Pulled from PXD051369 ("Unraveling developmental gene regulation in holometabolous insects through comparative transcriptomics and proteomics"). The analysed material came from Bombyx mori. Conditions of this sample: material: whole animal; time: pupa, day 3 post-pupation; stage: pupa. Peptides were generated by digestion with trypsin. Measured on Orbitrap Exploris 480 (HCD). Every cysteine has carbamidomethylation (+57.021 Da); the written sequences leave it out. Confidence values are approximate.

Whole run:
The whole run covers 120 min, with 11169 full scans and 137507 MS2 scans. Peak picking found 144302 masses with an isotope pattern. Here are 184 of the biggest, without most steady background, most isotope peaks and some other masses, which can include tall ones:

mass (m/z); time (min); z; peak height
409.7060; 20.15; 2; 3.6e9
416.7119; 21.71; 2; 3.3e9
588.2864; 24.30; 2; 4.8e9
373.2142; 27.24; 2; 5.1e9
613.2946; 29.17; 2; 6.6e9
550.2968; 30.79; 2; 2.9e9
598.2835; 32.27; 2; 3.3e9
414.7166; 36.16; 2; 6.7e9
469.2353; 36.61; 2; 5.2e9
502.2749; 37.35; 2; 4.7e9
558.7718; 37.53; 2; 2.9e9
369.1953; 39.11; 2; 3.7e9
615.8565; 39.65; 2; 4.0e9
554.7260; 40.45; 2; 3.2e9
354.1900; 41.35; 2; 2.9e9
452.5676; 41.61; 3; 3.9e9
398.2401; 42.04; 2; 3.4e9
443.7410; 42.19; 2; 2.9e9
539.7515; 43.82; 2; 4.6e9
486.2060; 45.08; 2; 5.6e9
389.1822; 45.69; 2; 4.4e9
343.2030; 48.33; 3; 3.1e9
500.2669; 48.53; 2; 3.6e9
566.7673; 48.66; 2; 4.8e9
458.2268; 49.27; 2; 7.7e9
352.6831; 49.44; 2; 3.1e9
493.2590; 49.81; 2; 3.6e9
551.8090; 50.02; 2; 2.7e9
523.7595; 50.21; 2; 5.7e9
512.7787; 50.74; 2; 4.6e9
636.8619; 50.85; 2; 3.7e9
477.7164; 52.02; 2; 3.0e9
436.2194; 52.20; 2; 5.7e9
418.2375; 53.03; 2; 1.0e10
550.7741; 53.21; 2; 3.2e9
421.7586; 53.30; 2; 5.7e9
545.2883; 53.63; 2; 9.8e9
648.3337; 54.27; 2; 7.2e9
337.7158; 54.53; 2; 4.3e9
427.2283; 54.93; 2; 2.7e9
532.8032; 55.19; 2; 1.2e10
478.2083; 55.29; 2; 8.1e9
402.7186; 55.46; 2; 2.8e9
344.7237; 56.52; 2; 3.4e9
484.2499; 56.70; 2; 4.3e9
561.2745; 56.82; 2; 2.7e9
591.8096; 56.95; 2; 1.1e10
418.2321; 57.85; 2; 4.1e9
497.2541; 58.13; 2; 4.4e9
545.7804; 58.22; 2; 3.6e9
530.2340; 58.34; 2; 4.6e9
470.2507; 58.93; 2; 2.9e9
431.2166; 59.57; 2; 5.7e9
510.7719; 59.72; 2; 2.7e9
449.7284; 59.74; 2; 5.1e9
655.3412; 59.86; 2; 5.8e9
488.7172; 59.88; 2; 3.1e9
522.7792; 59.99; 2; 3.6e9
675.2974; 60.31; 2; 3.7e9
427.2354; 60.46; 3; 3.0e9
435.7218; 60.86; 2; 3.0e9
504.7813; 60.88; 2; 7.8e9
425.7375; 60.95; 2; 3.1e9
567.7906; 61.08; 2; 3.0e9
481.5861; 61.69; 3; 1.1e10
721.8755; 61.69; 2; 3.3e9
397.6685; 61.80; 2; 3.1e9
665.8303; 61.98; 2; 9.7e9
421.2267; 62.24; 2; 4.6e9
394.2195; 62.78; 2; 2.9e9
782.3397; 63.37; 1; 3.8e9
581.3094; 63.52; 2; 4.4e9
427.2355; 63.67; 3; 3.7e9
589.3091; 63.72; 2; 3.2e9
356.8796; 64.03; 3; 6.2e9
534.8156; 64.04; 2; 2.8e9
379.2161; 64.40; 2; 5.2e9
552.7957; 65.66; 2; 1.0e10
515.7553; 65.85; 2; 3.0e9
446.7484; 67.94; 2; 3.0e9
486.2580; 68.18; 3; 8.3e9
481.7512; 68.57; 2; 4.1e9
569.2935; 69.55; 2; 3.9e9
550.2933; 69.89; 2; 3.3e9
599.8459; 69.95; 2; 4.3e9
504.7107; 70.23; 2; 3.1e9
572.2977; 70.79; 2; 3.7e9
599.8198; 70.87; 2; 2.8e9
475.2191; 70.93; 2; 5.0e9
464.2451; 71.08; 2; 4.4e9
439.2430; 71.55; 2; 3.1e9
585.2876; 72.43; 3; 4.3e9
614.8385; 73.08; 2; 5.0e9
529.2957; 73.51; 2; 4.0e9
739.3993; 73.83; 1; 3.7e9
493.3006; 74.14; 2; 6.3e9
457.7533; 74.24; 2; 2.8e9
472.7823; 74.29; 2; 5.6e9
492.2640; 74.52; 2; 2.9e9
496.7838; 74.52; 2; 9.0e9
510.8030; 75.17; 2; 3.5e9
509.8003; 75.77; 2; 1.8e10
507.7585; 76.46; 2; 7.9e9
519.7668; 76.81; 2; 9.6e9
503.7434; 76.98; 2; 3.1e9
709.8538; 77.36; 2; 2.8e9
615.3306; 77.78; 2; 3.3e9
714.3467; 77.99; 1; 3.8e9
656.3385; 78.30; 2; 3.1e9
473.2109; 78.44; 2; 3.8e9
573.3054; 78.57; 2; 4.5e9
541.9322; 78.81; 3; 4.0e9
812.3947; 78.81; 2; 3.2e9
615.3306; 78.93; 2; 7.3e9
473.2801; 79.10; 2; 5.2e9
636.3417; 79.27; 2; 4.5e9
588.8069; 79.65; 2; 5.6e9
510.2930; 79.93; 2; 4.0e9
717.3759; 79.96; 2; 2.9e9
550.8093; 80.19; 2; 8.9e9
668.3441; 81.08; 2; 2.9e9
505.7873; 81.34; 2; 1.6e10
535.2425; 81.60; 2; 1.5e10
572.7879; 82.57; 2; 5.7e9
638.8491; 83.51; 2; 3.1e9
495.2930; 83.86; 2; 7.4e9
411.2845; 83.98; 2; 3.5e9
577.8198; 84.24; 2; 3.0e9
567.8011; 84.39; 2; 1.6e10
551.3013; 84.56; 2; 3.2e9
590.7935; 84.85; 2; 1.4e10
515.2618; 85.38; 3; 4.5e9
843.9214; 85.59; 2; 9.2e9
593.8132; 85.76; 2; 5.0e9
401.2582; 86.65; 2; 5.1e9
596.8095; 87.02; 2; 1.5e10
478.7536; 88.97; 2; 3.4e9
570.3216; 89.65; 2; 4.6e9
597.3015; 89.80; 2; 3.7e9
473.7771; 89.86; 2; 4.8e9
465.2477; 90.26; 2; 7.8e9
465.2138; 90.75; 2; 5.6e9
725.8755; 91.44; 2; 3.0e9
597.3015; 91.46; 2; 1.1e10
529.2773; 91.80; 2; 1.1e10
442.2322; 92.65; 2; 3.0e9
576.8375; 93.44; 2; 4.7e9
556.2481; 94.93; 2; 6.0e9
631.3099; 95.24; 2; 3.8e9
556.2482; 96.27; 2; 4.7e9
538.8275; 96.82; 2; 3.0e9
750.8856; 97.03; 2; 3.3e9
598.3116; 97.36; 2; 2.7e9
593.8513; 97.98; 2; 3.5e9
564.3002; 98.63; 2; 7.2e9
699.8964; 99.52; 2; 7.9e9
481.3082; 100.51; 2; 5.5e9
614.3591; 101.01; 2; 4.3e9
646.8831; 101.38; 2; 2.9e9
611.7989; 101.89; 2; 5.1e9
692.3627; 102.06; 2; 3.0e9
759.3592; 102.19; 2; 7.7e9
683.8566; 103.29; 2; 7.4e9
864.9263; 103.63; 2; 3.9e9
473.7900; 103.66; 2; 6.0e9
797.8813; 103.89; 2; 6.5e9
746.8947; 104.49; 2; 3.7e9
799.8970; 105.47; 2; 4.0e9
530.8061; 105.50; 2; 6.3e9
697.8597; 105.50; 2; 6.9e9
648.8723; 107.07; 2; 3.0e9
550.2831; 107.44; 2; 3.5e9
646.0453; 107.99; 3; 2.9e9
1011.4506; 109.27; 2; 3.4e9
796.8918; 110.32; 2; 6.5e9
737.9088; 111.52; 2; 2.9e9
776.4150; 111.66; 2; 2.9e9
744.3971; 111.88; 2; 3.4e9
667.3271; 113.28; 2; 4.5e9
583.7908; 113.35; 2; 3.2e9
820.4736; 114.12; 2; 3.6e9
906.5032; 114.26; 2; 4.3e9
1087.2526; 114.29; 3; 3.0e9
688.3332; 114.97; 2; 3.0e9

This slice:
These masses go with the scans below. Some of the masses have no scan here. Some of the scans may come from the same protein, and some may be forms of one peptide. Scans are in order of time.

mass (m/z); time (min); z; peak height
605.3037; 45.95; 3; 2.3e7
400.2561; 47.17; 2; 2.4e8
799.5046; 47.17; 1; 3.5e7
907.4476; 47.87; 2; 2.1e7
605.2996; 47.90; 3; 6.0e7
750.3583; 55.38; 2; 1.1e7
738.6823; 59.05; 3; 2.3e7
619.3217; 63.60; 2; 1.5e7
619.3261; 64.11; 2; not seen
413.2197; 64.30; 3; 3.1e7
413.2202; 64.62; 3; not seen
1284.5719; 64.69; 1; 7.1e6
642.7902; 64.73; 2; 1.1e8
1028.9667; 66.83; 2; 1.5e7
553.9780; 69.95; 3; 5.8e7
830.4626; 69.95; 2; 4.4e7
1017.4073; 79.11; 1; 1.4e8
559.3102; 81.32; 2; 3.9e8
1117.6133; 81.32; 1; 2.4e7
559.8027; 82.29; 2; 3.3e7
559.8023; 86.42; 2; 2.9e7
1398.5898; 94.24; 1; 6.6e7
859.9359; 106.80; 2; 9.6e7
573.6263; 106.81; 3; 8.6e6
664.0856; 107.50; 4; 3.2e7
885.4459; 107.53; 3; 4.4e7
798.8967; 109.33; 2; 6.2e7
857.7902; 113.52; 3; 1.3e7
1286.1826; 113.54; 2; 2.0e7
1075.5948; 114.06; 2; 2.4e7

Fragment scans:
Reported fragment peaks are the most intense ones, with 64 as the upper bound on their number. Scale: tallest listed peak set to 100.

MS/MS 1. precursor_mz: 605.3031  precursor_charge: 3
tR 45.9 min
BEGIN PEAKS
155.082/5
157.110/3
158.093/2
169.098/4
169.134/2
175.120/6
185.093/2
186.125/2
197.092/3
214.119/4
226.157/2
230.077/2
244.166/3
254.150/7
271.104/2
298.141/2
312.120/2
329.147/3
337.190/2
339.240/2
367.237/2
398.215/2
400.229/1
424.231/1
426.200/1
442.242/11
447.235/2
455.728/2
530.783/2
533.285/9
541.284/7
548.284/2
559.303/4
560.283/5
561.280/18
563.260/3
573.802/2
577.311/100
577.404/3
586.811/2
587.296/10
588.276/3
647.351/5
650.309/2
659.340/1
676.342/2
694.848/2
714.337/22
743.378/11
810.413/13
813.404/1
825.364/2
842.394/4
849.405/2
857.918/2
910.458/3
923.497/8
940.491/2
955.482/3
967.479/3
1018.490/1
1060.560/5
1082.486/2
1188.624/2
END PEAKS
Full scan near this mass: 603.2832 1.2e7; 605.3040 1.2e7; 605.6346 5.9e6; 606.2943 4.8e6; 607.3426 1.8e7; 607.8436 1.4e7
Suggested sequence: VNDPAEQHIYTVNSAR
Conf.: 90%
Fragment assignments: y1 at 175.120, y4 at 447.235, y6 at 647.351, y7 at 810.413, y8 at 923.497, y9 at 1060.560, y9²⁺ at 530.783, y10 at 1188.624, y11²⁺ at 659.340, y12²⁺ at 694.848, y13²⁺ at 743.378, y15²⁺ at 857.918, b2 at 214.119, b3 at 329.147, b4 at 426.200, y1-H2O at 157.110, y1-NH3 at 158.093, y15-NH3²⁺ at 849.405, b2-NH3 at 197.092, b3-NH3 at 312.120, a2 at 186.125, internal PAE at 298.141, internal PAEQH at 563.260, internal PAEQHI at 676.342

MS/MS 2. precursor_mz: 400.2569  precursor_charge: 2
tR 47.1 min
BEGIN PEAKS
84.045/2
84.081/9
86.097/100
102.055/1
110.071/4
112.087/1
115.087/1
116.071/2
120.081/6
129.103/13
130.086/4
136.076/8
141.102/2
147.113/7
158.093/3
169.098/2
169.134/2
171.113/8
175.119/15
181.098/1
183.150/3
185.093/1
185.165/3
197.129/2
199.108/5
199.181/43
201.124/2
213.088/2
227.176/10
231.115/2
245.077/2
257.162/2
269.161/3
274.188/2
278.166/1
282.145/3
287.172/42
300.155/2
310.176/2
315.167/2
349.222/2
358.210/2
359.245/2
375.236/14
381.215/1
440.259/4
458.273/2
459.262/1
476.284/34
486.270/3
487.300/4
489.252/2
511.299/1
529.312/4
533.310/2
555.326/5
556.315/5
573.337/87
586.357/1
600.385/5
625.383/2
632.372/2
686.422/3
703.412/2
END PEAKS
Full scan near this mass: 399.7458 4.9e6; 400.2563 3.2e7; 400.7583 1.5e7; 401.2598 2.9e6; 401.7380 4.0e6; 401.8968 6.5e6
Suggested sequence: ILPTTVR
Conf.: 98%
Fragment assignments: y1 at 175.119, y2 at 274.188, y3 at 375.236, y4 at 476.284, y5 at 573.337, y5²⁺ at 287.172, y6 at 686.422, b2 at 227.176, y1-NH3 at 158.093, y2-NH3 at 257.162, y3-NH3 at 358.210, y4-H2O at 458.273, y4-NH3 at 459.262, y5-H2O at 555.326, y5-NH3 at 556.315, y5-H2O²⁺ at 278.166, a2 at 199.181, internal PT-CO at 171.113, internal PT-H2O at 181.098, internal PT at 199.108, internal TV at 201.124, internal PTT-H2O at 282.145, internal PTT at 300.155, imm L/I at 86.097, imm R-NH3 at 112.087

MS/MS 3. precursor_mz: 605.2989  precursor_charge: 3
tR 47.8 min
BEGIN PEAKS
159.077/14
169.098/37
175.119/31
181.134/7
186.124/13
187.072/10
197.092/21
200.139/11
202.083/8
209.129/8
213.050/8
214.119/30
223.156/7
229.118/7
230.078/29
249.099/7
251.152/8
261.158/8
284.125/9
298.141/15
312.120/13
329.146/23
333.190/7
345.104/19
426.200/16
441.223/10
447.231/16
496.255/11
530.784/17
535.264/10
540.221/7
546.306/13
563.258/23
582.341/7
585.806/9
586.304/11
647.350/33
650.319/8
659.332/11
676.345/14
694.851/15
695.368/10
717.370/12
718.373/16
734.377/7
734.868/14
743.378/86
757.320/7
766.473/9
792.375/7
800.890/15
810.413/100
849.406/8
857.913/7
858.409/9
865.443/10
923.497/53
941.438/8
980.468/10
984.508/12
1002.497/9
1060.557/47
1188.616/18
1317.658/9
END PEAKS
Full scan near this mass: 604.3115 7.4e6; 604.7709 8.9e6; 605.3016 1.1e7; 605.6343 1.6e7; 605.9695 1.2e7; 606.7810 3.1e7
Same precursor as scan 1, but 2 min later. The peaks in common include scan 1's y8, y9, y9²⁺, y10, y11²⁺, y12²⁺, y13²⁺ and y15²⁺.
Suggested sequence: VNDPAEQHIYTVNSAR
Conf.: 99%
Fragment assignments: y1 at 175.119, y3 at 333.190, y4 at 447.231, y5 at 546.306, y6 at 647.350, y7 at 810.413, y8 at 923.497, y9 at 1060.557, y9²⁺ at 530.784, y10 at 1188.616, y11 at 1317.658, y11²⁺ at 659.332, y12²⁺ at 694.851, y13²⁺ at 743.378, y14²⁺ at 800.890, y15²⁺ at 857.913, b2 at 214.119, b3 at 329.146, b4 at 426.200, y10-H2O²⁺ at 585.806, y10-NH3²⁺ at 586.304, y13-H2O²⁺ at 734.377, y13-NH3²⁺ at 734.868, y14-NH3²⁺ at 792.375, y15-NH3²⁺ at 849.406, b2-NH3 at 197.092, b3-NH3 at 312.120, a2 at 186.124, internal SA at 159.077, internal PA at 169.098, internal NS at 202.083, internal HI-CO at 223.156, internal ND at 230.078, internal HI at 251.152, internal DPA at 284.125, internal PAE at 298.141, internal PAEQH at 563.258, internal PAEQHI at 676.345, y15²⁺ M+1 at 858.409

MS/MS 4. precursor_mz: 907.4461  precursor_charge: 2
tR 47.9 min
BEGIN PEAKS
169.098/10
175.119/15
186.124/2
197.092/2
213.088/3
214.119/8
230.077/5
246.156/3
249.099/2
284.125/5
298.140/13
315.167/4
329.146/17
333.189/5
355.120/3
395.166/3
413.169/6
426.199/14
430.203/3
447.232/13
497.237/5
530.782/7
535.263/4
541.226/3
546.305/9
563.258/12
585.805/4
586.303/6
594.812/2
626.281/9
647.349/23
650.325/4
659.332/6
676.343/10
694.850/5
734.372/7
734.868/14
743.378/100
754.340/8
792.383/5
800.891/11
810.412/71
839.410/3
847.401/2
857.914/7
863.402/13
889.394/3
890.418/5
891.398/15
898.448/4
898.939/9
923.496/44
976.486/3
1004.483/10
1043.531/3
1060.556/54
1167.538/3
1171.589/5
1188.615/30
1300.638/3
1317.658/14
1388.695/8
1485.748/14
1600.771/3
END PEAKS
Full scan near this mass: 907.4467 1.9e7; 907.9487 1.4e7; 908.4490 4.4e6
Same neutral mass as scan 3, at another charge and at about the same time. Shared peaks include that scan's y9²⁺, y10, y11, y11²⁺, y12²⁺, y13²⁺, y14²⁺ and y15²⁺.
Suggested sequence: VNDPAEQHIYTVNSAR
Conf.: 99%
Fragment assignments: y1 at 175.119, y2 at 246.156, y3 at 333.189, y4 at 447.232, y5 at 546.305, y6 at 647.349, y7 at 810.412, y8 at 923.496, y9 at 1060.556, y9²⁺ at 530.782, y10 at 1188.615, y10²⁺ at 594.812, y11 at 1317.658, y11²⁺ at 659.332, y12 at 1388.695, y12²⁺ at 694.850, y13 at 1485.748, y13²⁺ at 743.378, y14 at 1600.771, y14²⁺ at 800.891, y15²⁺ at 857.914, b2 at 214.119, b3 at 329.146, b4 at 426.199, b5 at 497.237, b6 at 626.281, b7 at 754.340, b8 at 891.398, b9 at 1004.483, b10 at 1167.538, y4-NH3 at 430.203, y9-NH3 at 1043.531, y10-NH3 at 1171.589, y10-H2O²⁺ at 585.805, y10-NH3²⁺ at 586.303, y11-NH3 at 1300.638, y11-H2O²⁺ at 650.325, y13-H2O²⁺ at 734.372, y13-NH3²⁺ at 734.868, y14-NH3²⁺ at 792.383, b2-NH3 at 197.092, a2 at 186.124, a8 at 863.402, a9 at 976.486, precursor-H2O²⁺ at 898.448, precursor-NH3²⁺ at 898.939, internal PA at 169.098, internal DP at 213.088, internal ND at 230.077, internal DPA at 284.125, internal PAE at 298.140, internal TVN at 315.167, internal EQH at 395.166, internal DPAE at 413.169, internal PAEQH at 563.258, internal PAEQHI at 676.343

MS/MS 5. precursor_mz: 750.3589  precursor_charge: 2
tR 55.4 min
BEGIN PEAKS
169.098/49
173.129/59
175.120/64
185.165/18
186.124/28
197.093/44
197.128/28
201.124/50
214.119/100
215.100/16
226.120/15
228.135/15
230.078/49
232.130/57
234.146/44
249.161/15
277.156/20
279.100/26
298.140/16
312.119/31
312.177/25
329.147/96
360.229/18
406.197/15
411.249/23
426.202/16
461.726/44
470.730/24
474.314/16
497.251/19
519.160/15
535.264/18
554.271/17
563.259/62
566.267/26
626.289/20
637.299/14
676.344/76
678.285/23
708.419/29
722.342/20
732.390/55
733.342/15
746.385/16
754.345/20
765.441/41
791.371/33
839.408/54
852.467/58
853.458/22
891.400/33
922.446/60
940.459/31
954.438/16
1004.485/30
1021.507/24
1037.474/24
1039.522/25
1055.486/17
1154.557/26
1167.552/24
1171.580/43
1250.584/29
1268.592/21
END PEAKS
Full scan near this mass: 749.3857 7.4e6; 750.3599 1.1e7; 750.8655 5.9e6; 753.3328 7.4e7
Against scan 3, the neutral mass is about 314.17 Da lighter. The peaks in common include that scan's b2, b3 and b4. Moved by the same mass: that scan's y5 to 232.130 (y2 here), y9 to 746.385 (y6 here).
Suggested sequence: VNDPAEQHIYTVN
Conf.: 99%
Fragment assignments: y2 at 232.130, y6 at 746.385, y10 at 1171.580, b2 at 214.119, b3 at 329.147, b4 at 426.202, b6 at 626.289, b7 at 754.345, b8 at 891.400, b9 at 1004.485, b10 at 1167.552, b11 at 1268.592, y2-NH3 at 215.100, y10-NH3 at 1154.557, b2-NH3 at 197.093, b3-NH3 at 312.119, b11-H2O at 1250.584, a2 at 186.124, internal PAE at 298.140, internal PAEQH at 563.259, internal PAEQHI at 676.344

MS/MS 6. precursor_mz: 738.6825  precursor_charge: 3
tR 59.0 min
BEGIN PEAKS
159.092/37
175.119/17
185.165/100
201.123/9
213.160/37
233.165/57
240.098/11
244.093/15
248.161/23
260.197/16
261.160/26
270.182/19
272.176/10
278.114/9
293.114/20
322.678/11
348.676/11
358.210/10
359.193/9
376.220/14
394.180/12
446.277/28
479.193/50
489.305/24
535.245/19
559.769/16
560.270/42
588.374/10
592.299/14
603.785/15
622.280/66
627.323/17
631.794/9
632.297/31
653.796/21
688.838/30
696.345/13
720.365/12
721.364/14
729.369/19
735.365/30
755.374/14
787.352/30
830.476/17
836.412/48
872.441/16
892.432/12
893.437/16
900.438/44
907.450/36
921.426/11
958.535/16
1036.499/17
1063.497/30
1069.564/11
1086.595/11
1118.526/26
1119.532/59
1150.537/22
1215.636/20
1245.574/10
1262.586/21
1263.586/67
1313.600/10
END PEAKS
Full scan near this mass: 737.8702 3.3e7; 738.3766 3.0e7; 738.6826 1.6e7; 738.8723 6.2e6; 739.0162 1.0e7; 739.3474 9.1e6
Suggested sequence: RLDGGQCLYNEATISSSGER picked at isotope +1
Conf.: 99%
Fragment assignments: y1 at 175.119, y5 at 535.245, y6 at 622.280, y7 at 735.365, y8 at 836.412, y9 at 907.450, y10 at 1036.499, y11 at 1150.537, y12 at 1313.600, b6 at 627.323, b7 at 787.352, b7²⁺ at 394.180, b8 at 900.438, b9 at 1063.497, b11²⁺ at 653.796, a8 at 872.441

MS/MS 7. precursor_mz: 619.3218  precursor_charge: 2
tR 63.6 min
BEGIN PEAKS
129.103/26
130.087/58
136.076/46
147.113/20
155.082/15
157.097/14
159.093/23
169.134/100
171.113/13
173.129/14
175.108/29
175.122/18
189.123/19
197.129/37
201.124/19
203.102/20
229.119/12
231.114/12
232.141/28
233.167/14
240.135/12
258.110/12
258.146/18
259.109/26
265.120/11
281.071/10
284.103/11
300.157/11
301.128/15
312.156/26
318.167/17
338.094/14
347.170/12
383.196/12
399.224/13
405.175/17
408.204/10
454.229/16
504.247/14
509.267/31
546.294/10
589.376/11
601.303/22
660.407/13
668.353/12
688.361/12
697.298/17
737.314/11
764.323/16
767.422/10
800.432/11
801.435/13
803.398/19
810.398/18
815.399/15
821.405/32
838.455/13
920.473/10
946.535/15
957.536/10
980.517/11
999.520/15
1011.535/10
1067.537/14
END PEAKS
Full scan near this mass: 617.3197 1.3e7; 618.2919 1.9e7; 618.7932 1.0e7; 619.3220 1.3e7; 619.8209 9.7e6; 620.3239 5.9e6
Suggested sequence: WNVAVAHIDGR
Conf.: 90%
Fragment assignments: y1 at 175.122, y2 at 232.141, y3 at 347.170, y6 at 668.353, y7 at 767.422, y8 at 838.455, b2 at 301.128, b2-NH3 at 284.103, imm W at 159.093

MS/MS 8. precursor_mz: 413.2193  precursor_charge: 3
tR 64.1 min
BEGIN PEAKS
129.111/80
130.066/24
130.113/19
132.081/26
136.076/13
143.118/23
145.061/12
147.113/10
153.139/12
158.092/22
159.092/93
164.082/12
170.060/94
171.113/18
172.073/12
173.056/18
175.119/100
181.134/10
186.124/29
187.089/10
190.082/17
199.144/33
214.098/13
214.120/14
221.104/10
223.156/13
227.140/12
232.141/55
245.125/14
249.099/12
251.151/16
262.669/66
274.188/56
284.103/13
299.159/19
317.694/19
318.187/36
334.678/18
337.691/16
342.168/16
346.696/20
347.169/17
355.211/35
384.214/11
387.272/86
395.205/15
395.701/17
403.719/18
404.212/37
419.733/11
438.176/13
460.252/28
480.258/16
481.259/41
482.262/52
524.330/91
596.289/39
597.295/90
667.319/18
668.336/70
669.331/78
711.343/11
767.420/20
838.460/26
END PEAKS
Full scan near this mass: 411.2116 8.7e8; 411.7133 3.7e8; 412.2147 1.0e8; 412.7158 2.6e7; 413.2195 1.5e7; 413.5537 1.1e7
The same neutral mass as scan 7, at another charge and at about the same time. Recurring here: scan 7's y1, y2, y3, y7 and y8.
Suggested sequence: WNVAVAHIDGR
Conf.: 99%
Fragment assignments: y1 at 175.119, y2 at 232.141, y3 at 347.169, y4 at 460.252, y5²⁺ at 299.159, y6²⁺ at 334.678, y7 at 767.420, y7²⁺ at 384.214, y8 at 838.460, y8²⁺ at 419.733, y1-NH3 at 158.092, b2-NH3 at 284.103, imm W at 159.092

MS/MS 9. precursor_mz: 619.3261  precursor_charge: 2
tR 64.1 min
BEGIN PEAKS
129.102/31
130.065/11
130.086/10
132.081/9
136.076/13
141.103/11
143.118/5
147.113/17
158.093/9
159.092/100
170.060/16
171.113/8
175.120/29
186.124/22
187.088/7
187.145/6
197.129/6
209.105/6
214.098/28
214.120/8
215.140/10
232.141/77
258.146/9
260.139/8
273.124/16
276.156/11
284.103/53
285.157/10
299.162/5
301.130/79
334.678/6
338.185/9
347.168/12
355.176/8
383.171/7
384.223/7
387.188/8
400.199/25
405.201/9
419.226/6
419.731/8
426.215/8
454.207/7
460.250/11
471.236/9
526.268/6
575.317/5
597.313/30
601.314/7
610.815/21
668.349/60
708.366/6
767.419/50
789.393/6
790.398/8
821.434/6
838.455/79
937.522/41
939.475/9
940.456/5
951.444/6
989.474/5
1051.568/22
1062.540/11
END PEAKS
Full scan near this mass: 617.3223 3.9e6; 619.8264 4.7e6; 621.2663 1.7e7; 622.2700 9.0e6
Same neutral mass as scan 8, in a different charge state and at about the same time. Recurring here: scan 8's y2, y3, y4, y5²⁺, y6²⁺, y7, y8 and y8²⁺.
Suggested sequence: WNVAVAHIDGR
Conf.: 99%
Fragment assignments: y1 at 175.120, y2 at 232.141, y3 at 347.168, y4 at 460.250, y5 at 597.313, y5²⁺ at 299.162, y6 at 668.349, y6²⁺ at 334.678, y7 at 767.419, y8 at 838.455, y8²⁺ at 419.731, y9 at 937.522, y10 at 1051.568, b2 at 301.130, b3 at 400.199, b4 at 471.236, y1-NH3 at 158.093, y8-NH3 at 821.434, b2-NH3 at 284.103, b3-NH3 at 383.171, b4-NH3 at 454.207, precursor-NH3²⁺ at 610.815, internal VA-CO at 143.118, internal VA at 171.113, internal NV-CO at 186.124, internal AH at 209.105, internal NV at 214.120, internal NVA at 285.157, internal NVAV at 384.223, imm W at 159.092

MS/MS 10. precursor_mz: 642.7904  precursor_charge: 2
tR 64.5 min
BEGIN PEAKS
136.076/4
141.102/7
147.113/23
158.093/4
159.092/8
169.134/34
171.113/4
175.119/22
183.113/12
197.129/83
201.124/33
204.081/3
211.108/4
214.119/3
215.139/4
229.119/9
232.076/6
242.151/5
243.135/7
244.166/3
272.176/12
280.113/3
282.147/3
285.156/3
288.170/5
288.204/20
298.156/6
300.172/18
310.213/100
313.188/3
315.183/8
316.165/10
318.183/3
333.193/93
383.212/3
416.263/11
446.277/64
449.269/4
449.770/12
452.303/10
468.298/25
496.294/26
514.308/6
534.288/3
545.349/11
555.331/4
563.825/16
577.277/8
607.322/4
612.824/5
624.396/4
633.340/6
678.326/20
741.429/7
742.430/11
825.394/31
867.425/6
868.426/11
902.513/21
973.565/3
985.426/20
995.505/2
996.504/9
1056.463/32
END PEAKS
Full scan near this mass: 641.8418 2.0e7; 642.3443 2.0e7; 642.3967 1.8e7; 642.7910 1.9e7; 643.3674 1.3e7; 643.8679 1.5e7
Suggested sequence: EVACFTCEIR
Conf.: 99%
Fragment assignments: y1 at 175.119, y2 at 288.204, y4 at 577.277, y5 at 678.326, y6 at 825.394, y7 at 985.426, y8 at 1056.463, b2 at 229.119, y1-NH3 at 158.093, b2-H2O at 211.108, b3-H2O at 282.147, a2 at 201.124

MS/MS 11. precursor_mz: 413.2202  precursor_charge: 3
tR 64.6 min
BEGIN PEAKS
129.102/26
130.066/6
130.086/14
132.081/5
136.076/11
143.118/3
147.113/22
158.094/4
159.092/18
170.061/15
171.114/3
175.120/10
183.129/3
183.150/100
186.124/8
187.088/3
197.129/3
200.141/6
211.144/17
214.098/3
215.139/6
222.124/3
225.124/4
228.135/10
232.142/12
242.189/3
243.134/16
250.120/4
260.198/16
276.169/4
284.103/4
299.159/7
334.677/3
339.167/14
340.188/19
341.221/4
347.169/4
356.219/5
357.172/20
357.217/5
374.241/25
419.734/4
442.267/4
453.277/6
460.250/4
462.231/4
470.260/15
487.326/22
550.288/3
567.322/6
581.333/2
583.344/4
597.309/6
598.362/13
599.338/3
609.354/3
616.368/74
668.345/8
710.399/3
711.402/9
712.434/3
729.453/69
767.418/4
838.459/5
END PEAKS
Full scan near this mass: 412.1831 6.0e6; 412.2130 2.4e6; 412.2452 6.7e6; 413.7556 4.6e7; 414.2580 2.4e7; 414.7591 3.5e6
The same neutral mass as scan 9, in a different charge state. Shared peaks include scan 9's y4, y5, y5²⁺, y6, y6²⁺, y7, y8 and y8²⁺.
Suggested sequence: WNVAVAHIDGR
Conf.: 90%
Fragment assignments: y1 at 175.120, y2 at 232.142, y3 at 347.169, y4 at 460.250, y5 at 597.309, y5²⁺ at 299.159, y6 at 668.345, y6²⁺ at 334.677, y7 at 767.418, y8 at 838.459, y8²⁺ at 419.734, y1-NH3 at 158.094, b2-NH3 at 284.103, imm W at 159.092

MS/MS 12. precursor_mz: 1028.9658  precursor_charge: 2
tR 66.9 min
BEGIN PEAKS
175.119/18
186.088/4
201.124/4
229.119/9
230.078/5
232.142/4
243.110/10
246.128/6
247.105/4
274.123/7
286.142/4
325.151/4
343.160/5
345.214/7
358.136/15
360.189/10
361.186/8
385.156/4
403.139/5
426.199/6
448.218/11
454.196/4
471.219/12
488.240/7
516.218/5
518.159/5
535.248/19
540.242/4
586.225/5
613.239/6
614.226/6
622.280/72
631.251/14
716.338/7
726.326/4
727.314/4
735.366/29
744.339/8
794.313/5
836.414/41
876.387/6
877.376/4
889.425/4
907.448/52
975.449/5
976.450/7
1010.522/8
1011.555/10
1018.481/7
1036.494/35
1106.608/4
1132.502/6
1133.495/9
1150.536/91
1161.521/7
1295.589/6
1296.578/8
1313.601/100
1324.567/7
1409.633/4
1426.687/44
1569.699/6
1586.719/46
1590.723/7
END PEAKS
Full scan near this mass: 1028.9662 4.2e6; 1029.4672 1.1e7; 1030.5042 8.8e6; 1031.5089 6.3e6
Suggested sequence: LDGGQCLYNEATISSSGER
Conf.: 99%
Fragment assignments: y1 at 175.119, y3 at 361.186, y4 at 448.218, y5 at 535.248, y6 at 622.280, y7 at 735.366, y8 at 836.414, y9 at 907.448, y10 at 1036.494, y11 at 1150.536, y12 at 1313.601, y13 at 1426.687, y14 at 1586.719, b2 at 229.119, b3 at 286.142, b4 at 343.160, b5 at 471.219, b6 at 631.251, b7 at 744.339, y10-H2O at 1018.481, y12-H2O at 1295.589, y12-NH3 at 1296.578, y14-NH3 at 1569.699, b4-H2O at 325.151, b5-NH3 at 454.196, b6-H2O at 613.239, b6-NH3 at 614.226, b7-H2O at 726.326, b7-NH3 at 727.314, a2 at 201.124, a7 at 716.338, internal GQ at 186.088, internal DGG at 230.078, internal GGQ at 243.110, internal CL-CO at 246.128, internal CL at 274.123, internal DGGQ at 358.136, internal GGQC at 403.139

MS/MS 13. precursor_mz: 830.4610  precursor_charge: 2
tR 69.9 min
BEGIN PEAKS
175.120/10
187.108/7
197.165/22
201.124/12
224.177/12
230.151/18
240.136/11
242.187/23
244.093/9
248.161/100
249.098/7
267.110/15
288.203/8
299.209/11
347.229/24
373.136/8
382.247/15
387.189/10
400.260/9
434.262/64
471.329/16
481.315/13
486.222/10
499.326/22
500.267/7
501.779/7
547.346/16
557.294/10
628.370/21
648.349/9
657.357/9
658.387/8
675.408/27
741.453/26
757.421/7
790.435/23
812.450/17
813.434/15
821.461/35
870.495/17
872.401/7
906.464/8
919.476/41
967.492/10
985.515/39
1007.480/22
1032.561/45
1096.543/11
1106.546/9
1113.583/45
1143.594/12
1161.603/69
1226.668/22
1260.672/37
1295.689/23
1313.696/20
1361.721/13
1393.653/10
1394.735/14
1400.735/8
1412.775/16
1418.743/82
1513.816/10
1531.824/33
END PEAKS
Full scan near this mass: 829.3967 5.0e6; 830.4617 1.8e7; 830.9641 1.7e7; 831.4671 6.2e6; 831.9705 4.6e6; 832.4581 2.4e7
Suggested sequence: KLGTVEIEDQISVTK
Conf.: 99%
Fragment assignments: y2 at 248.161, y3 at 347.229, y4 at 434.262, y5 at 547.346, y6 at 675.408, y7 at 790.435, y8 at 919.476, y9 at 1032.561, y10 at 1161.603, y11 at 1260.672, y12 at 1361.721, y13 at 1418.743, y14 at 1531.824, b2 at 242.187, b3 at 299.209, b4 at 400.260, b5 at 499.326, b6 at 628.370, b7 at 741.453, b8 at 870.495, b9 at 985.515, b10 at 1113.583, b10²⁺ at 557.294, b11 at 1226.668, b12 at 1313.696, b12²⁺ at 657.357, b13 at 1412.775, b14 at 1513.816, y2-H2O at 230.151, y10-H2O at 1143.594, y13-H2O at 1400.735, b2-H2O at 224.177, b4-H2O at 382.247, b5-H2O at 481.315, b12-H2O at 1295.689, b12-H2O²⁺ at 648.349, a5 at 471.329, precursor-H2O²⁺ at 821.461, internal SV at 187.108, internal TV at 201.124, internal DQ at 244.093, internal EDQ at 373.136, internal GTVE at 387.189, internal IEDQ at 486.222

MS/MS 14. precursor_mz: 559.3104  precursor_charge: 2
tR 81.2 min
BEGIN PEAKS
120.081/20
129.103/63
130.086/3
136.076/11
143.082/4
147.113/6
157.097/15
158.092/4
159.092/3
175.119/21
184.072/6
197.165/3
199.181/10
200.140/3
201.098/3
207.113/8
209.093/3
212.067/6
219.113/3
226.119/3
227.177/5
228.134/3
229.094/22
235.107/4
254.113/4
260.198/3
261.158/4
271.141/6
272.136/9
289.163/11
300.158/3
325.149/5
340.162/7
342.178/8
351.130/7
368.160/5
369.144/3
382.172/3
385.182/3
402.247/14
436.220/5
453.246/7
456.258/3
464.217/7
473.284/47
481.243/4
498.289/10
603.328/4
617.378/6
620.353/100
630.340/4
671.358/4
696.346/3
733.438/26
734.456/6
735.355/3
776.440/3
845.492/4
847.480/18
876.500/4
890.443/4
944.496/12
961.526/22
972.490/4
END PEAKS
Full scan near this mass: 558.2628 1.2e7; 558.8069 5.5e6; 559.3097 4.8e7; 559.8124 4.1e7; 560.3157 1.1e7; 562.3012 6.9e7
Suggested sequence: GVNNLFALNR
Conf.: 99%
Fragment assignments: y1 at 175.119, y2 at 289.163, y3 at 402.247, y4 at 473.284, y5 at 620.353, y6 at 733.438, y7 at 847.480, y8 at 961.526, b2 at 157.097, b3 at 271.141, b4 at 385.182, y1-NH3 at 158.092, y2-NH3 at 272.136, y4-NH3 at 456.258, y5-NH3 at 603.328, y8-NH3 at 944.496, b3-NH3 at 254.113, b4-NH3 at 368.160, b5-NH3 at 481.243, a2 at 129.103, internal NL-CO at 200.140, internal NN-CO at 201.098, internal FA at 219.113, internal NL at 228.134, internal NN at 229.094, internal LF at 261.158, internal NNL at 342.178, imm F at 120.081

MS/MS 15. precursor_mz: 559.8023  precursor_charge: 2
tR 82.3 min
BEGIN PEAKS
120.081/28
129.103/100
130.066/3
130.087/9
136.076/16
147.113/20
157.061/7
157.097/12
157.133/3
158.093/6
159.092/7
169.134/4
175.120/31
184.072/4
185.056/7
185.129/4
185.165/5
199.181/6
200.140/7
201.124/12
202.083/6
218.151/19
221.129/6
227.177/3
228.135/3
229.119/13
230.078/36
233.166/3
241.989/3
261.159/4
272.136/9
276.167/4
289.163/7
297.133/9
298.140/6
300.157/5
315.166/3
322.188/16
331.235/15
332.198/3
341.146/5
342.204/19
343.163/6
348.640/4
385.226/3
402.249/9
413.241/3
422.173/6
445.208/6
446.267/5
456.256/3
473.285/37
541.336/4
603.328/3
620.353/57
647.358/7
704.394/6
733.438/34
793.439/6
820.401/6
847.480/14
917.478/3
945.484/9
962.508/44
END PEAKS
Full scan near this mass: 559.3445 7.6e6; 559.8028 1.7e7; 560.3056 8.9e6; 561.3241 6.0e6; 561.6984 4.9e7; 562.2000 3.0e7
Against scan 14, this peptide measures about 0.98 Da heavier. Shared peaks include scan 14's b2, y1, y2, y3, y4, y5, y6 and y7. Moved by the same mass: that scan's y8 to 962.508.
Suggested sequence: GVN(deam)NLFALNR
Conf.: 99%
Fragment assignments: y1 at 175.120, y2 at 289.163, y3 at 402.249, y4 at 473.285, y5 at 620.353, y6 at 733.438, y7 at 847.480, y8 at 962.508, b2 at 157.097, y1-NH3 at 158.093, y2-NH3 at 272.136, y4-NH3 at 456.256, y5-NH3 at 603.328, y8-NH3 at 945.484, a2 at 129.103, internal AL-CO at 157.133, internal AL at 185.129, internal NL-CO at 200.140, internal N(deam)N-CO at 202.083, internal NL at 228.135, internal N(deam)N at 230.078, internal LF-CO at 233.166, internal LF at 261.159, internal LFA at 332.198, internal N(deam)NL at 343.163, imm F at 120.081

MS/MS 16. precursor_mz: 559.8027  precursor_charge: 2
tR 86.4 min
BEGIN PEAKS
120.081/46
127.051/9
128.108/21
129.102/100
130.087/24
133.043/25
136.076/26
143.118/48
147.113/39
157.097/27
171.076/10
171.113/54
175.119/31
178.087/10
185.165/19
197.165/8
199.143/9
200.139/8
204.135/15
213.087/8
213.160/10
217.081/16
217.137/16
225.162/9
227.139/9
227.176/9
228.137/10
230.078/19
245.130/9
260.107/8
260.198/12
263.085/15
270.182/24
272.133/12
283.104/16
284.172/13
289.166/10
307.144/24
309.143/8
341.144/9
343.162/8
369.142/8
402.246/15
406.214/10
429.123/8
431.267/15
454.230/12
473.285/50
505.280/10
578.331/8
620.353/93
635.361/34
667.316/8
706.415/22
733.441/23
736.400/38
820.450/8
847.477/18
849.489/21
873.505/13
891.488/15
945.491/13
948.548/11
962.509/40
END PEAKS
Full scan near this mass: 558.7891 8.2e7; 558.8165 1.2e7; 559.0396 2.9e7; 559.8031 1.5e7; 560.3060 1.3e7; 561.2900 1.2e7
Same precursor as scan 15, but 4 min later. Shared peaks include scan 15's y1, y2, y3, y4, y5, y6, y7 and y8.
Suggested sequence: GVN(deam)NLFALNR
Conf.: 98%
Fragment assignments: y1 at 175.119, y2 at 289.166, y3 at 402.246, y4 at 473.285, y5 at 620.353, y6 at 733.441, y7 at 847.477, y8 at 962.509, b2 at 157.097, y2-NH3 at 272.133, y8-NH3 at 945.491, b4-NH3 at 369.142, a2 at 129.102, internal N(deam)NL at 343.162, imm F at 120.081

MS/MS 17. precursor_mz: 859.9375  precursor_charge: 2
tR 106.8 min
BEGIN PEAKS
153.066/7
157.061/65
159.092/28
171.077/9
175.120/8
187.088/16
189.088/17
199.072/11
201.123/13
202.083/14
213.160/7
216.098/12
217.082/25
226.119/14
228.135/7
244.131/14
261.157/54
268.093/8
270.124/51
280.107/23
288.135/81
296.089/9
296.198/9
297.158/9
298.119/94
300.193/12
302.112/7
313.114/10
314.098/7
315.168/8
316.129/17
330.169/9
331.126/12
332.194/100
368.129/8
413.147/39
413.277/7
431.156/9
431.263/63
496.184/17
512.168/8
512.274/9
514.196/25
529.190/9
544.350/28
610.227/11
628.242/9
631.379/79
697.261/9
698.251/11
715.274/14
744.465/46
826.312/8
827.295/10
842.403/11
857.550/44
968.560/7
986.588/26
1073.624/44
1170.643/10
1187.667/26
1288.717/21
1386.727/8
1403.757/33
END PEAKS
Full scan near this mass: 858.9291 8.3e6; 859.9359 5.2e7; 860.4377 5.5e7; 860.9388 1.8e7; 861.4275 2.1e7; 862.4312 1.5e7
Suggested sequence: EWDTNSELLSLVANK
Conf.: 99%
Fragment assignments: y2 at 261.157, y3 at 332.194, y4 at 431.263, y5 at 544.350, y6 at 631.379, y7 at 744.465, y8 at 857.550, y9 at 986.588, y10 at 1073.624, y11 at 1187.667, y12 at 1288.717, b2 at 316.129, b3 at 431.156, y2-NH3 at 244.131, y3-NH3 at 315.168, y11-NH3 at 1170.643, y13-NH3 at 1386.727, b2-H2O at 298.119, b3-H2O at 413.147, b4-H2O at 514.196, b5-H2O at 628.242, b6-H2O at 715.274, a2 at 288.135, internal DT-CO at 189.088, internal DT-H2O at 199.072, internal LS at 201.123, internal NS at 202.083, internal LV at 213.160, internal TN at 216.098, internal DT at 217.082, internal SLV at 300.193, internal DTN-H2O at 313.114, internal SEL at 330.169, internal DTN at 331.126, internal LSLV at 413.277, imm W at 159.092

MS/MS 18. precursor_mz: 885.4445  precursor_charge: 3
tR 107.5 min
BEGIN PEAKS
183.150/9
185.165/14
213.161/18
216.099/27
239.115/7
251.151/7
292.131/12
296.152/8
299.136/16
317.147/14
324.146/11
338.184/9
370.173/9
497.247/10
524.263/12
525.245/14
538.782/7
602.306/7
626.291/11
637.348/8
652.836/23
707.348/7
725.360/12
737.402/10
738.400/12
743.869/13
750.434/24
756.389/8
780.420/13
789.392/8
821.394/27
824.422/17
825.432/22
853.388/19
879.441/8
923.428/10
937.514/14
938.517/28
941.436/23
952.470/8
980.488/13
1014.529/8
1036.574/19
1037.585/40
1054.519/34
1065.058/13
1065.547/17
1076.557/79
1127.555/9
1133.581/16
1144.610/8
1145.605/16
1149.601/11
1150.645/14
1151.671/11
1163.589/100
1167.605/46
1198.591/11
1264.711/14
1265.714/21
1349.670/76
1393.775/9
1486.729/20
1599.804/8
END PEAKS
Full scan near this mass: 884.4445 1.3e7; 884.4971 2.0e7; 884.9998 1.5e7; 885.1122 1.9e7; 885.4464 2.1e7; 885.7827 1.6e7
Suggested sequence: TNTAHTVSEILHWSPNDIIWYR picked at isotope +1
Conf.: 99%
Fragment assignments: y2 at 338.184, y3 at 524.263, y4 at 637.348, y5 at 750.434, y8 at 1076.557, y8²⁺ at 538.782, y9 at 1163.589, y10 at 1349.670, y11 at 1486.729, y11²⁺ at 743.869, y12 at 1599.804, y16²⁺ at 1014.529, y17²⁺ at 1065.058, y18²⁺ at 1133.581, b2 at 216.099, b3 at 317.147, b5 at 525.245, b6 at 626.291, b7 at 725.360, b9 at 941.436, b10 at 1054.519, b11 at 1167.605, b12²⁺ at 652.836, b14²⁺ at 789.392, b19²⁺ at 1065.547, b3-H2O at 299.136, b4-H2O at 370.173, b7-H2O at 707.348, b9-H2O at 923.428, b11-H2O at 1149.601, a5 at 497.247, precursor-NH3³⁺ at 879.441, internal HT at 239.115, internal LH at 251.151, internal HW-CO at 296.152, internal HW at 324.146

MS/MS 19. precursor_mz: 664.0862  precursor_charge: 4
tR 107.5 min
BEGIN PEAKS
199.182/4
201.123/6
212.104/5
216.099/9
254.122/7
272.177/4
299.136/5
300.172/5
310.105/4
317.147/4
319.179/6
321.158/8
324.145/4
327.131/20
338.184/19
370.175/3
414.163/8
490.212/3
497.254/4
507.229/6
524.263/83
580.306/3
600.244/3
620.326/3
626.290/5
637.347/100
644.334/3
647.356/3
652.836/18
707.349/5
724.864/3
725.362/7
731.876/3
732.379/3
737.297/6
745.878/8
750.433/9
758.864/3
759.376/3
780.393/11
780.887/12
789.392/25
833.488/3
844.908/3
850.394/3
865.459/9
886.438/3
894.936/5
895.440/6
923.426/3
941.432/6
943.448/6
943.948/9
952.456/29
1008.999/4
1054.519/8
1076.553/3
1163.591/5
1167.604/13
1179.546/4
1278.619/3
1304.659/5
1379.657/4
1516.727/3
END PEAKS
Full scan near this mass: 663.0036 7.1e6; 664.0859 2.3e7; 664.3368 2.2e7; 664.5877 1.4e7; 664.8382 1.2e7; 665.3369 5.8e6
Suggested sequence: TNTAHTVSEILHWSPNDIIWYR
Conf.: 99%
Fragment assignments: y2 at 338.184, y3 at 524.263, y4 at 637.347, y4²⁺ at 319.179, y5 at 750.433, y6 at 865.459, y8 at 1076.553, y9 at 1163.591, b2 at 216.099, b3 at 317.147, b6 at 626.290, b7 at 725.362, b9 at 941.432, b10 at 1054.519, b11 at 1167.604, b12 at 1304.659, b12²⁺ at 652.836, b13²⁺ at 745.878, b14²⁺ at 789.392, b16²⁺ at 894.936, b17²⁺ at 952.456, b18²⁺ at 1008.999, y2-NH3 at 321.158, y4-NH3 at 620.326, b3-H2O at 299.136, b4-H2O at 370.175, b5-H2O at 507.229, b5-H2O²⁺ at 254.122, b7-H2O at 707.349, b9-H2O at 923.426, b14-H2O²⁺ at 780.393, b14-NH3²⁺ at 780.887, b16-NH3²⁺ at 886.438, b17-H2O²⁺ at 943.448, b17-NH3²⁺ at 943.948, internal TV at 201.123, internal PN at 212.104, internal IW-CO at 272.177, internal IW at 300.172, internal HW at 324.145, internal PND at 327.131, internal SPND at 414.163, b16²⁺ M+1 at 895.440

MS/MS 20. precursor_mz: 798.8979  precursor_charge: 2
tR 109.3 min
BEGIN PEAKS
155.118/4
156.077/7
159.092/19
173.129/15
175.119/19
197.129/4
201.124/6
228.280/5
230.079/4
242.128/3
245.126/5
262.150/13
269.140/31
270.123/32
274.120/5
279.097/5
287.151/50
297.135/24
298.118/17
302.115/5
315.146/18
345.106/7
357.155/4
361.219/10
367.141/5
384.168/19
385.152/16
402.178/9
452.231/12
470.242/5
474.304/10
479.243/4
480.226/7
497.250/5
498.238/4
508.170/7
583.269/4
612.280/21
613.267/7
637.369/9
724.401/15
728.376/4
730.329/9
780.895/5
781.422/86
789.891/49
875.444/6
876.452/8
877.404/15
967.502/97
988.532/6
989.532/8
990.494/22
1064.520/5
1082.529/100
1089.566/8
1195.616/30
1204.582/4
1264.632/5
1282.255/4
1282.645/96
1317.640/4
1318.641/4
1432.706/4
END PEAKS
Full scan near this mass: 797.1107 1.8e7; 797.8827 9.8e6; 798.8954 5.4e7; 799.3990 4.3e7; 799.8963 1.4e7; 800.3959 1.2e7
Suggested sequence: QWSIDWGSYLVSR
Conf.: 99%
Fragment assignments: y1 at 175.119, y2 at 262.150, y3 at 361.219, y4 at 474.304, y5 at 637.369, y6 at 724.401, y7 at 781.422, y8 at 967.502, y9 at 1082.529, y10 at 1195.616, y11 at 1282.645, b2 at 315.146, b3 at 402.178, y2-NH3 at 245.126, y9-H2O at 1064.520, y11-H2O at 1264.632, b2-H2O at 297.135, b2-NH3 at 298.118, b3-H2O at 384.168, b3-NH3 at 385.152, b4-H2O at 497.250, b4-NH3 at 498.238, b5-H2O at 612.280, b5-NH3 at 613.267, b11-H2O at 1317.640, a2 at 287.151, precursor-H2O²⁺ at 789.891, internal SI-CO at 173.129, internal SI at 201.124, internal WS at 274.120, internal DW at 302.115, imm W at 159.092, b11-H2O M+1 at 1318.641
Probable co-eluting peptide: YDNDVLFFMYNR, charge 2, m/z 798.86; its peaks: b2 at 279.097, b4 at 508.170, y4 at 583.269, y6 at 877.404, y7 at 990.494, y9 at 1204.582

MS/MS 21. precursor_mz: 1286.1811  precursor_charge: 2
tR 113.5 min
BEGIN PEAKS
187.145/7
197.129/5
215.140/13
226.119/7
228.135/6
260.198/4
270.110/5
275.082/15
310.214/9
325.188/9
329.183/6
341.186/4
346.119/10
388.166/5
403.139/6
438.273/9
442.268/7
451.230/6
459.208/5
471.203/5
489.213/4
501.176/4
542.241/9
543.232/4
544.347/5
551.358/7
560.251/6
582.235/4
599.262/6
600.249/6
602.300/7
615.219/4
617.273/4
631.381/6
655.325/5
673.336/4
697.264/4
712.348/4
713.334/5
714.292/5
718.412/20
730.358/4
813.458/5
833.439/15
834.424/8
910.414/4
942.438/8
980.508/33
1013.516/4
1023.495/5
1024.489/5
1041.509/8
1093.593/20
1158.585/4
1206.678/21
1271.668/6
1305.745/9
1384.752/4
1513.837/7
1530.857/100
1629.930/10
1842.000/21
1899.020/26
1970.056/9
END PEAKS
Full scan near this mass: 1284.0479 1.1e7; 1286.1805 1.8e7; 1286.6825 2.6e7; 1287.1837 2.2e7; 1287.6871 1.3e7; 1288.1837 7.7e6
Suggested sequence: ITINCAGPDVPQVLIFDSSGNLIK
Conf.: 99%
Fragment assignments: y2 at 260.198, y5 at 544.347, y6 at 631.381, y7 at 718.412, y8 at 833.439, y9 at 980.508, y10 at 1093.593, y11 at 1206.678, y12 at 1305.745, y14 at 1530.857, y15 at 1629.930, y17 at 1842.000, y18 at 1899.020, y19 at 1970.056, b2 at 215.140, b4 at 442.268, b5 at 602.300, b6 at 673.336, b7 at 730.358, b9 at 942.438, b10 at 1041.509, y14-NH3 at 1513.837, b2-H2O at 197.129, b3-H2O at 310.214, b6-H2O at 655.325, b7-H2O at 712.348, b7-NH3 at 713.334, b10-H2O at 1023.495, b10-NH3 at 1024.489, a2 at 187.145, a10 at 1013.516, internal PQ at 226.119, internal IN at 228.135, internal GPD at 270.110, internal NC at 275.082, internal VPQ at 325.188, internal TIN at 329.183, internal NCA at 346.119, internal INC at 388.166, internal NCAG at 403.139, internal PQVL at 438.273, internal TINC at 489.213, internal PQVLI at 551.358

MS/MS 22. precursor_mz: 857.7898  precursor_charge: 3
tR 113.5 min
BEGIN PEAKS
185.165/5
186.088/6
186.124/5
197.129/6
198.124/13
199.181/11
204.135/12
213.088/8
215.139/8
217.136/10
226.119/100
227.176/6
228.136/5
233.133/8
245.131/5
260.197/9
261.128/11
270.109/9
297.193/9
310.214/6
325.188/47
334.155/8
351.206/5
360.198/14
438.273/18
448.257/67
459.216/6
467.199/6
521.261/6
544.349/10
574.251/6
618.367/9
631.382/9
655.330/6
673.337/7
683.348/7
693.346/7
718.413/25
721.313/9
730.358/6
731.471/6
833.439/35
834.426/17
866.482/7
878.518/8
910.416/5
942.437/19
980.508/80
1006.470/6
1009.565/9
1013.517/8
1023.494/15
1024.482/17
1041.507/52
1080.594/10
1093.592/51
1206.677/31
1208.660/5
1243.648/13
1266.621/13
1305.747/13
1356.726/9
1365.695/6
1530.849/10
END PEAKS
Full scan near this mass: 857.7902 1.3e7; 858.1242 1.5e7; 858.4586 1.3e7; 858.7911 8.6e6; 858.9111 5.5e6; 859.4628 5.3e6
The same neutral mass as scan 21, at another charge and at about the same time. The peaks in common include that scan's y6, y7, y8, y9, y10, y11, y12 and y14.
Suggested sequence: ITINCAGPDVPQVLIFDSSGNLIK
Conf.: 99%
Fragment assignments: y2 at 260.197, y5 at 544.349, y6 at 631.382, y7 at 718.413, y8 at 833.439, y9 at 980.508, y10 at 1093.592, y11 at 1206.677, y12 at 1305.747, y14 at 1530.849, b2 at 215.139, b6 at 673.337, b7 at 730.358, b9 at 942.437, b10 at 1041.507, b12 at 1266.621, b13 at 1365.695, b2-H2O at 197.129, b3-H2O at 310.214, b6-H2O at 655.330, b10-H2O at 1023.494, b10-NH3 at 1024.482, a10 at 1013.517, internal PQ-CO at 198.124, internal LI-CO at 199.181, internal PD at 213.088, internal PQ at 226.119, internal LI at 227.176, internal IN at 228.136, internal GPD at 270.109, internal VPQ at 325.188, internal PQVL at 438.273
Probable co-eluting peptide: ANDGDYAMFLGIPFGK, charge 2, m/z 858.41; its peaks: b2 at 186.088, y2 at 204.135, y3 at 351.206, y4 at 448.257, y6 at 618.367, y8 at 878.518, y10 at 1080.594

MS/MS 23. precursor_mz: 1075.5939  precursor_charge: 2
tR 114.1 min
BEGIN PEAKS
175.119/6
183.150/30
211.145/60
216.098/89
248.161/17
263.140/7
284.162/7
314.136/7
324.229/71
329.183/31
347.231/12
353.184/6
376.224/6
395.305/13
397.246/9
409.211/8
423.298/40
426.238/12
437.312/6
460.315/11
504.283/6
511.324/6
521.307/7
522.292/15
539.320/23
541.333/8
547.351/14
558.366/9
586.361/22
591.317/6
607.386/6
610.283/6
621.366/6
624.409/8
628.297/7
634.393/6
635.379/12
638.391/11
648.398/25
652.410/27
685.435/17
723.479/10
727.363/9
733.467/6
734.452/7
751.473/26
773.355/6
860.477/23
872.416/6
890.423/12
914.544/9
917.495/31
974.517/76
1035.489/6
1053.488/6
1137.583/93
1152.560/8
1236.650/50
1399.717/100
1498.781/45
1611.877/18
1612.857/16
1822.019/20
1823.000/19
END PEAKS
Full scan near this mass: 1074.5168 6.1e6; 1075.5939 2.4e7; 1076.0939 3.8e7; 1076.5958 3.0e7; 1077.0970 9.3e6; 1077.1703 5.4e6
Suggested sequence: TNLPLLVYVYGGPDTSLVTK
Conf.: 99%
Fragment assignments: y2 at 248.161, y3 at 347.231, y4 at 460.315, y5 at 547.351, y6 at 648.398, y8 at 860.477, y9 at 917.495, y10 at 974.517, y11 at 1137.583, y12 at 1236.650, y13 at 1399.717, y14 at 1498.781, y15 at 1611.877, y17 at 1822.019, b2 at 216.098, b3 at 329.183, b4 at 426.238, b5 at 539.320, b6 at 652.410, b7 at 751.473, b8 at 914.544, b4-NH3 at 409.211, b5-H2O at 521.307, b5-NH3 at 522.292, b6-H2O at 634.393, b6-NH3 at 635.379, b7-H2O at 733.467, b7-NH3 at 734.452, a5 at 511.324, a6 at 624.409, a7 at 723.479, internal LP-CO at 183.150, internal LP at 211.145, internal VY at 263.140, internal PDT at 314.136, internal LPL at 324.229, internal LVY at 376.224, internal PLLV at 423.298, internal LPLL at 437.312, internal PLLVY at 586.361, internal PLLVYV at 685.435

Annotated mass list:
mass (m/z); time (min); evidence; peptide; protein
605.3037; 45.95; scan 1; VNDPAEQHIYTVNSAR; Venom dipeptidyl peptidase 4 (A0A8R2M0T7)
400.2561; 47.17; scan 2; ILPTTVR; Venom dipeptidyl peptidase 4 (A0A8R2M0T7)
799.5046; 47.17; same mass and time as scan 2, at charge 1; ILPTTVR; Venom dipeptidyl peptidase 4 (A0A8R2M0T7)
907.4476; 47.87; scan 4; VNDPAEQHIYTVNSAR; Venom dipeptidyl peptidase 4 (A0A8R2M0T7)
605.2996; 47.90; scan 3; VNDPAEQHIYTVNSAR; Venom dipeptidyl peptidase 4 (A0A8R2M0T7)
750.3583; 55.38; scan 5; VNDPAEQHIYTVN; Venom dipeptidyl peptidase 4 (A0A8R2M0T7)
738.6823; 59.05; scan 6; RLDGGQCLYNEATISSSGER picked at isotope +1; Venom dipeptidyl peptidase 4 (A0A8R2M0T7)
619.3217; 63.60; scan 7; WNVAVAHIDGR; Venom dipeptidyl peptidase 4 (A0A8R2M0T7)
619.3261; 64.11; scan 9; WNVAVAHIDGR; Venom dipeptidyl peptidase 4 (A0A8R2M0T7)
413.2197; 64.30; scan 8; WNVAVAHIDGR; Venom dipeptidyl peptidase 4 (A0A8R2M0T7)
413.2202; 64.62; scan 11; WNVAVAHIDGR; Venom dipeptidyl peptidase 4 (A0A8R2M0T7)
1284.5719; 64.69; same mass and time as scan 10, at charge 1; EVACFTCEIR; Venom dipeptidyl peptidase 4 (A0A8R2M0T7)
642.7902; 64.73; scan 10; EVACFTCEIR; Venom dipeptidyl peptidase 4 (A0A8R2M0T7)
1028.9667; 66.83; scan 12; LDGGQCLYNEATISSSGER; Venom dipeptidyl peptidase 4 (A0A8R2M0T7)
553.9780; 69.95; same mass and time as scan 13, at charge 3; KLGTVEIEDQISVTK; Venom dipeptidyl peptidase 4 (A0A8R2M0T7)
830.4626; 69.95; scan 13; KLGTVEIEDQISVTK; Venom dipeptidyl peptidase 4 (A0A8R2M0T7)
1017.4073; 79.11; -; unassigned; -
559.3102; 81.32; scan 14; GVNNLFALNR; Venom dipeptidyl peptidase 4 (A0A8R2M0T7)
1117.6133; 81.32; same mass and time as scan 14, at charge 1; GVNNLFALNR; Venom dipeptidyl peptidase 4 (A0A8R2M0T7)
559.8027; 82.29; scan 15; GVN(deam)NLFALNR; Venom dipeptidyl peptidase 4 (A0A8R2M0T7)
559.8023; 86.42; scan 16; GVN(deam)NLFALNR; Venom dipeptidyl peptidase 4 (A0A8R2M0T7)
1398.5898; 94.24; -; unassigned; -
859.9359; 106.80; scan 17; EWDTNSELLSLVANK; Venom dipeptidyl peptidase 4 (A0A8R2M0T7)
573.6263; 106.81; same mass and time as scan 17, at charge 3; EWDTNSELLSLVANK; Venom dipeptidyl peptidase 4 (A0A8R2M0T7)
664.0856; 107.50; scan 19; TNTAHTVSEILHWSPNDIIWYR; Venom dipeptidyl peptidase 4 (A0A8R2M0T7)
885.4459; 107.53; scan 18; TNTAHTVSEILHWSPNDIIWYR picked at isotope +1; Venom dipeptidyl peptidase 4 (A0A8R2M0T7)
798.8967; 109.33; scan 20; QWSIDWGSYLVSR; Venom dipeptidyl peptidase 4 (A0A8R2M0T7)
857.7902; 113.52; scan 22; ITINCAGPDVPQVLIFDSSGNLIK; Venom dipeptidyl peptidase 4 (A0A8R2M0T7)
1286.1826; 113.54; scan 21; ITINCAGPDVPQVLIFDSSGNLIK; Venom dipeptidyl peptidase 4 (A0A8R2M0T7)
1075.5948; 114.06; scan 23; TNLPLLVYVYGGPDTSLVTK; Venom dipeptidyl peptidase 4 (A0A8R2M0T7)

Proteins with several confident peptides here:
- Scans 1, 2, 3, 4, 5, 6, 7, 8, 9, 10, 11, 12, 13, 14, 15, 16, 17, 18, 19, 20, 21, 22 and 23: 14 peptides of Venom dipeptidyl peptidase 4 (A0A8R2M0T7). These scans cover residues 458-479, 483-574, 600-643 and 649-673 of its 825 residues.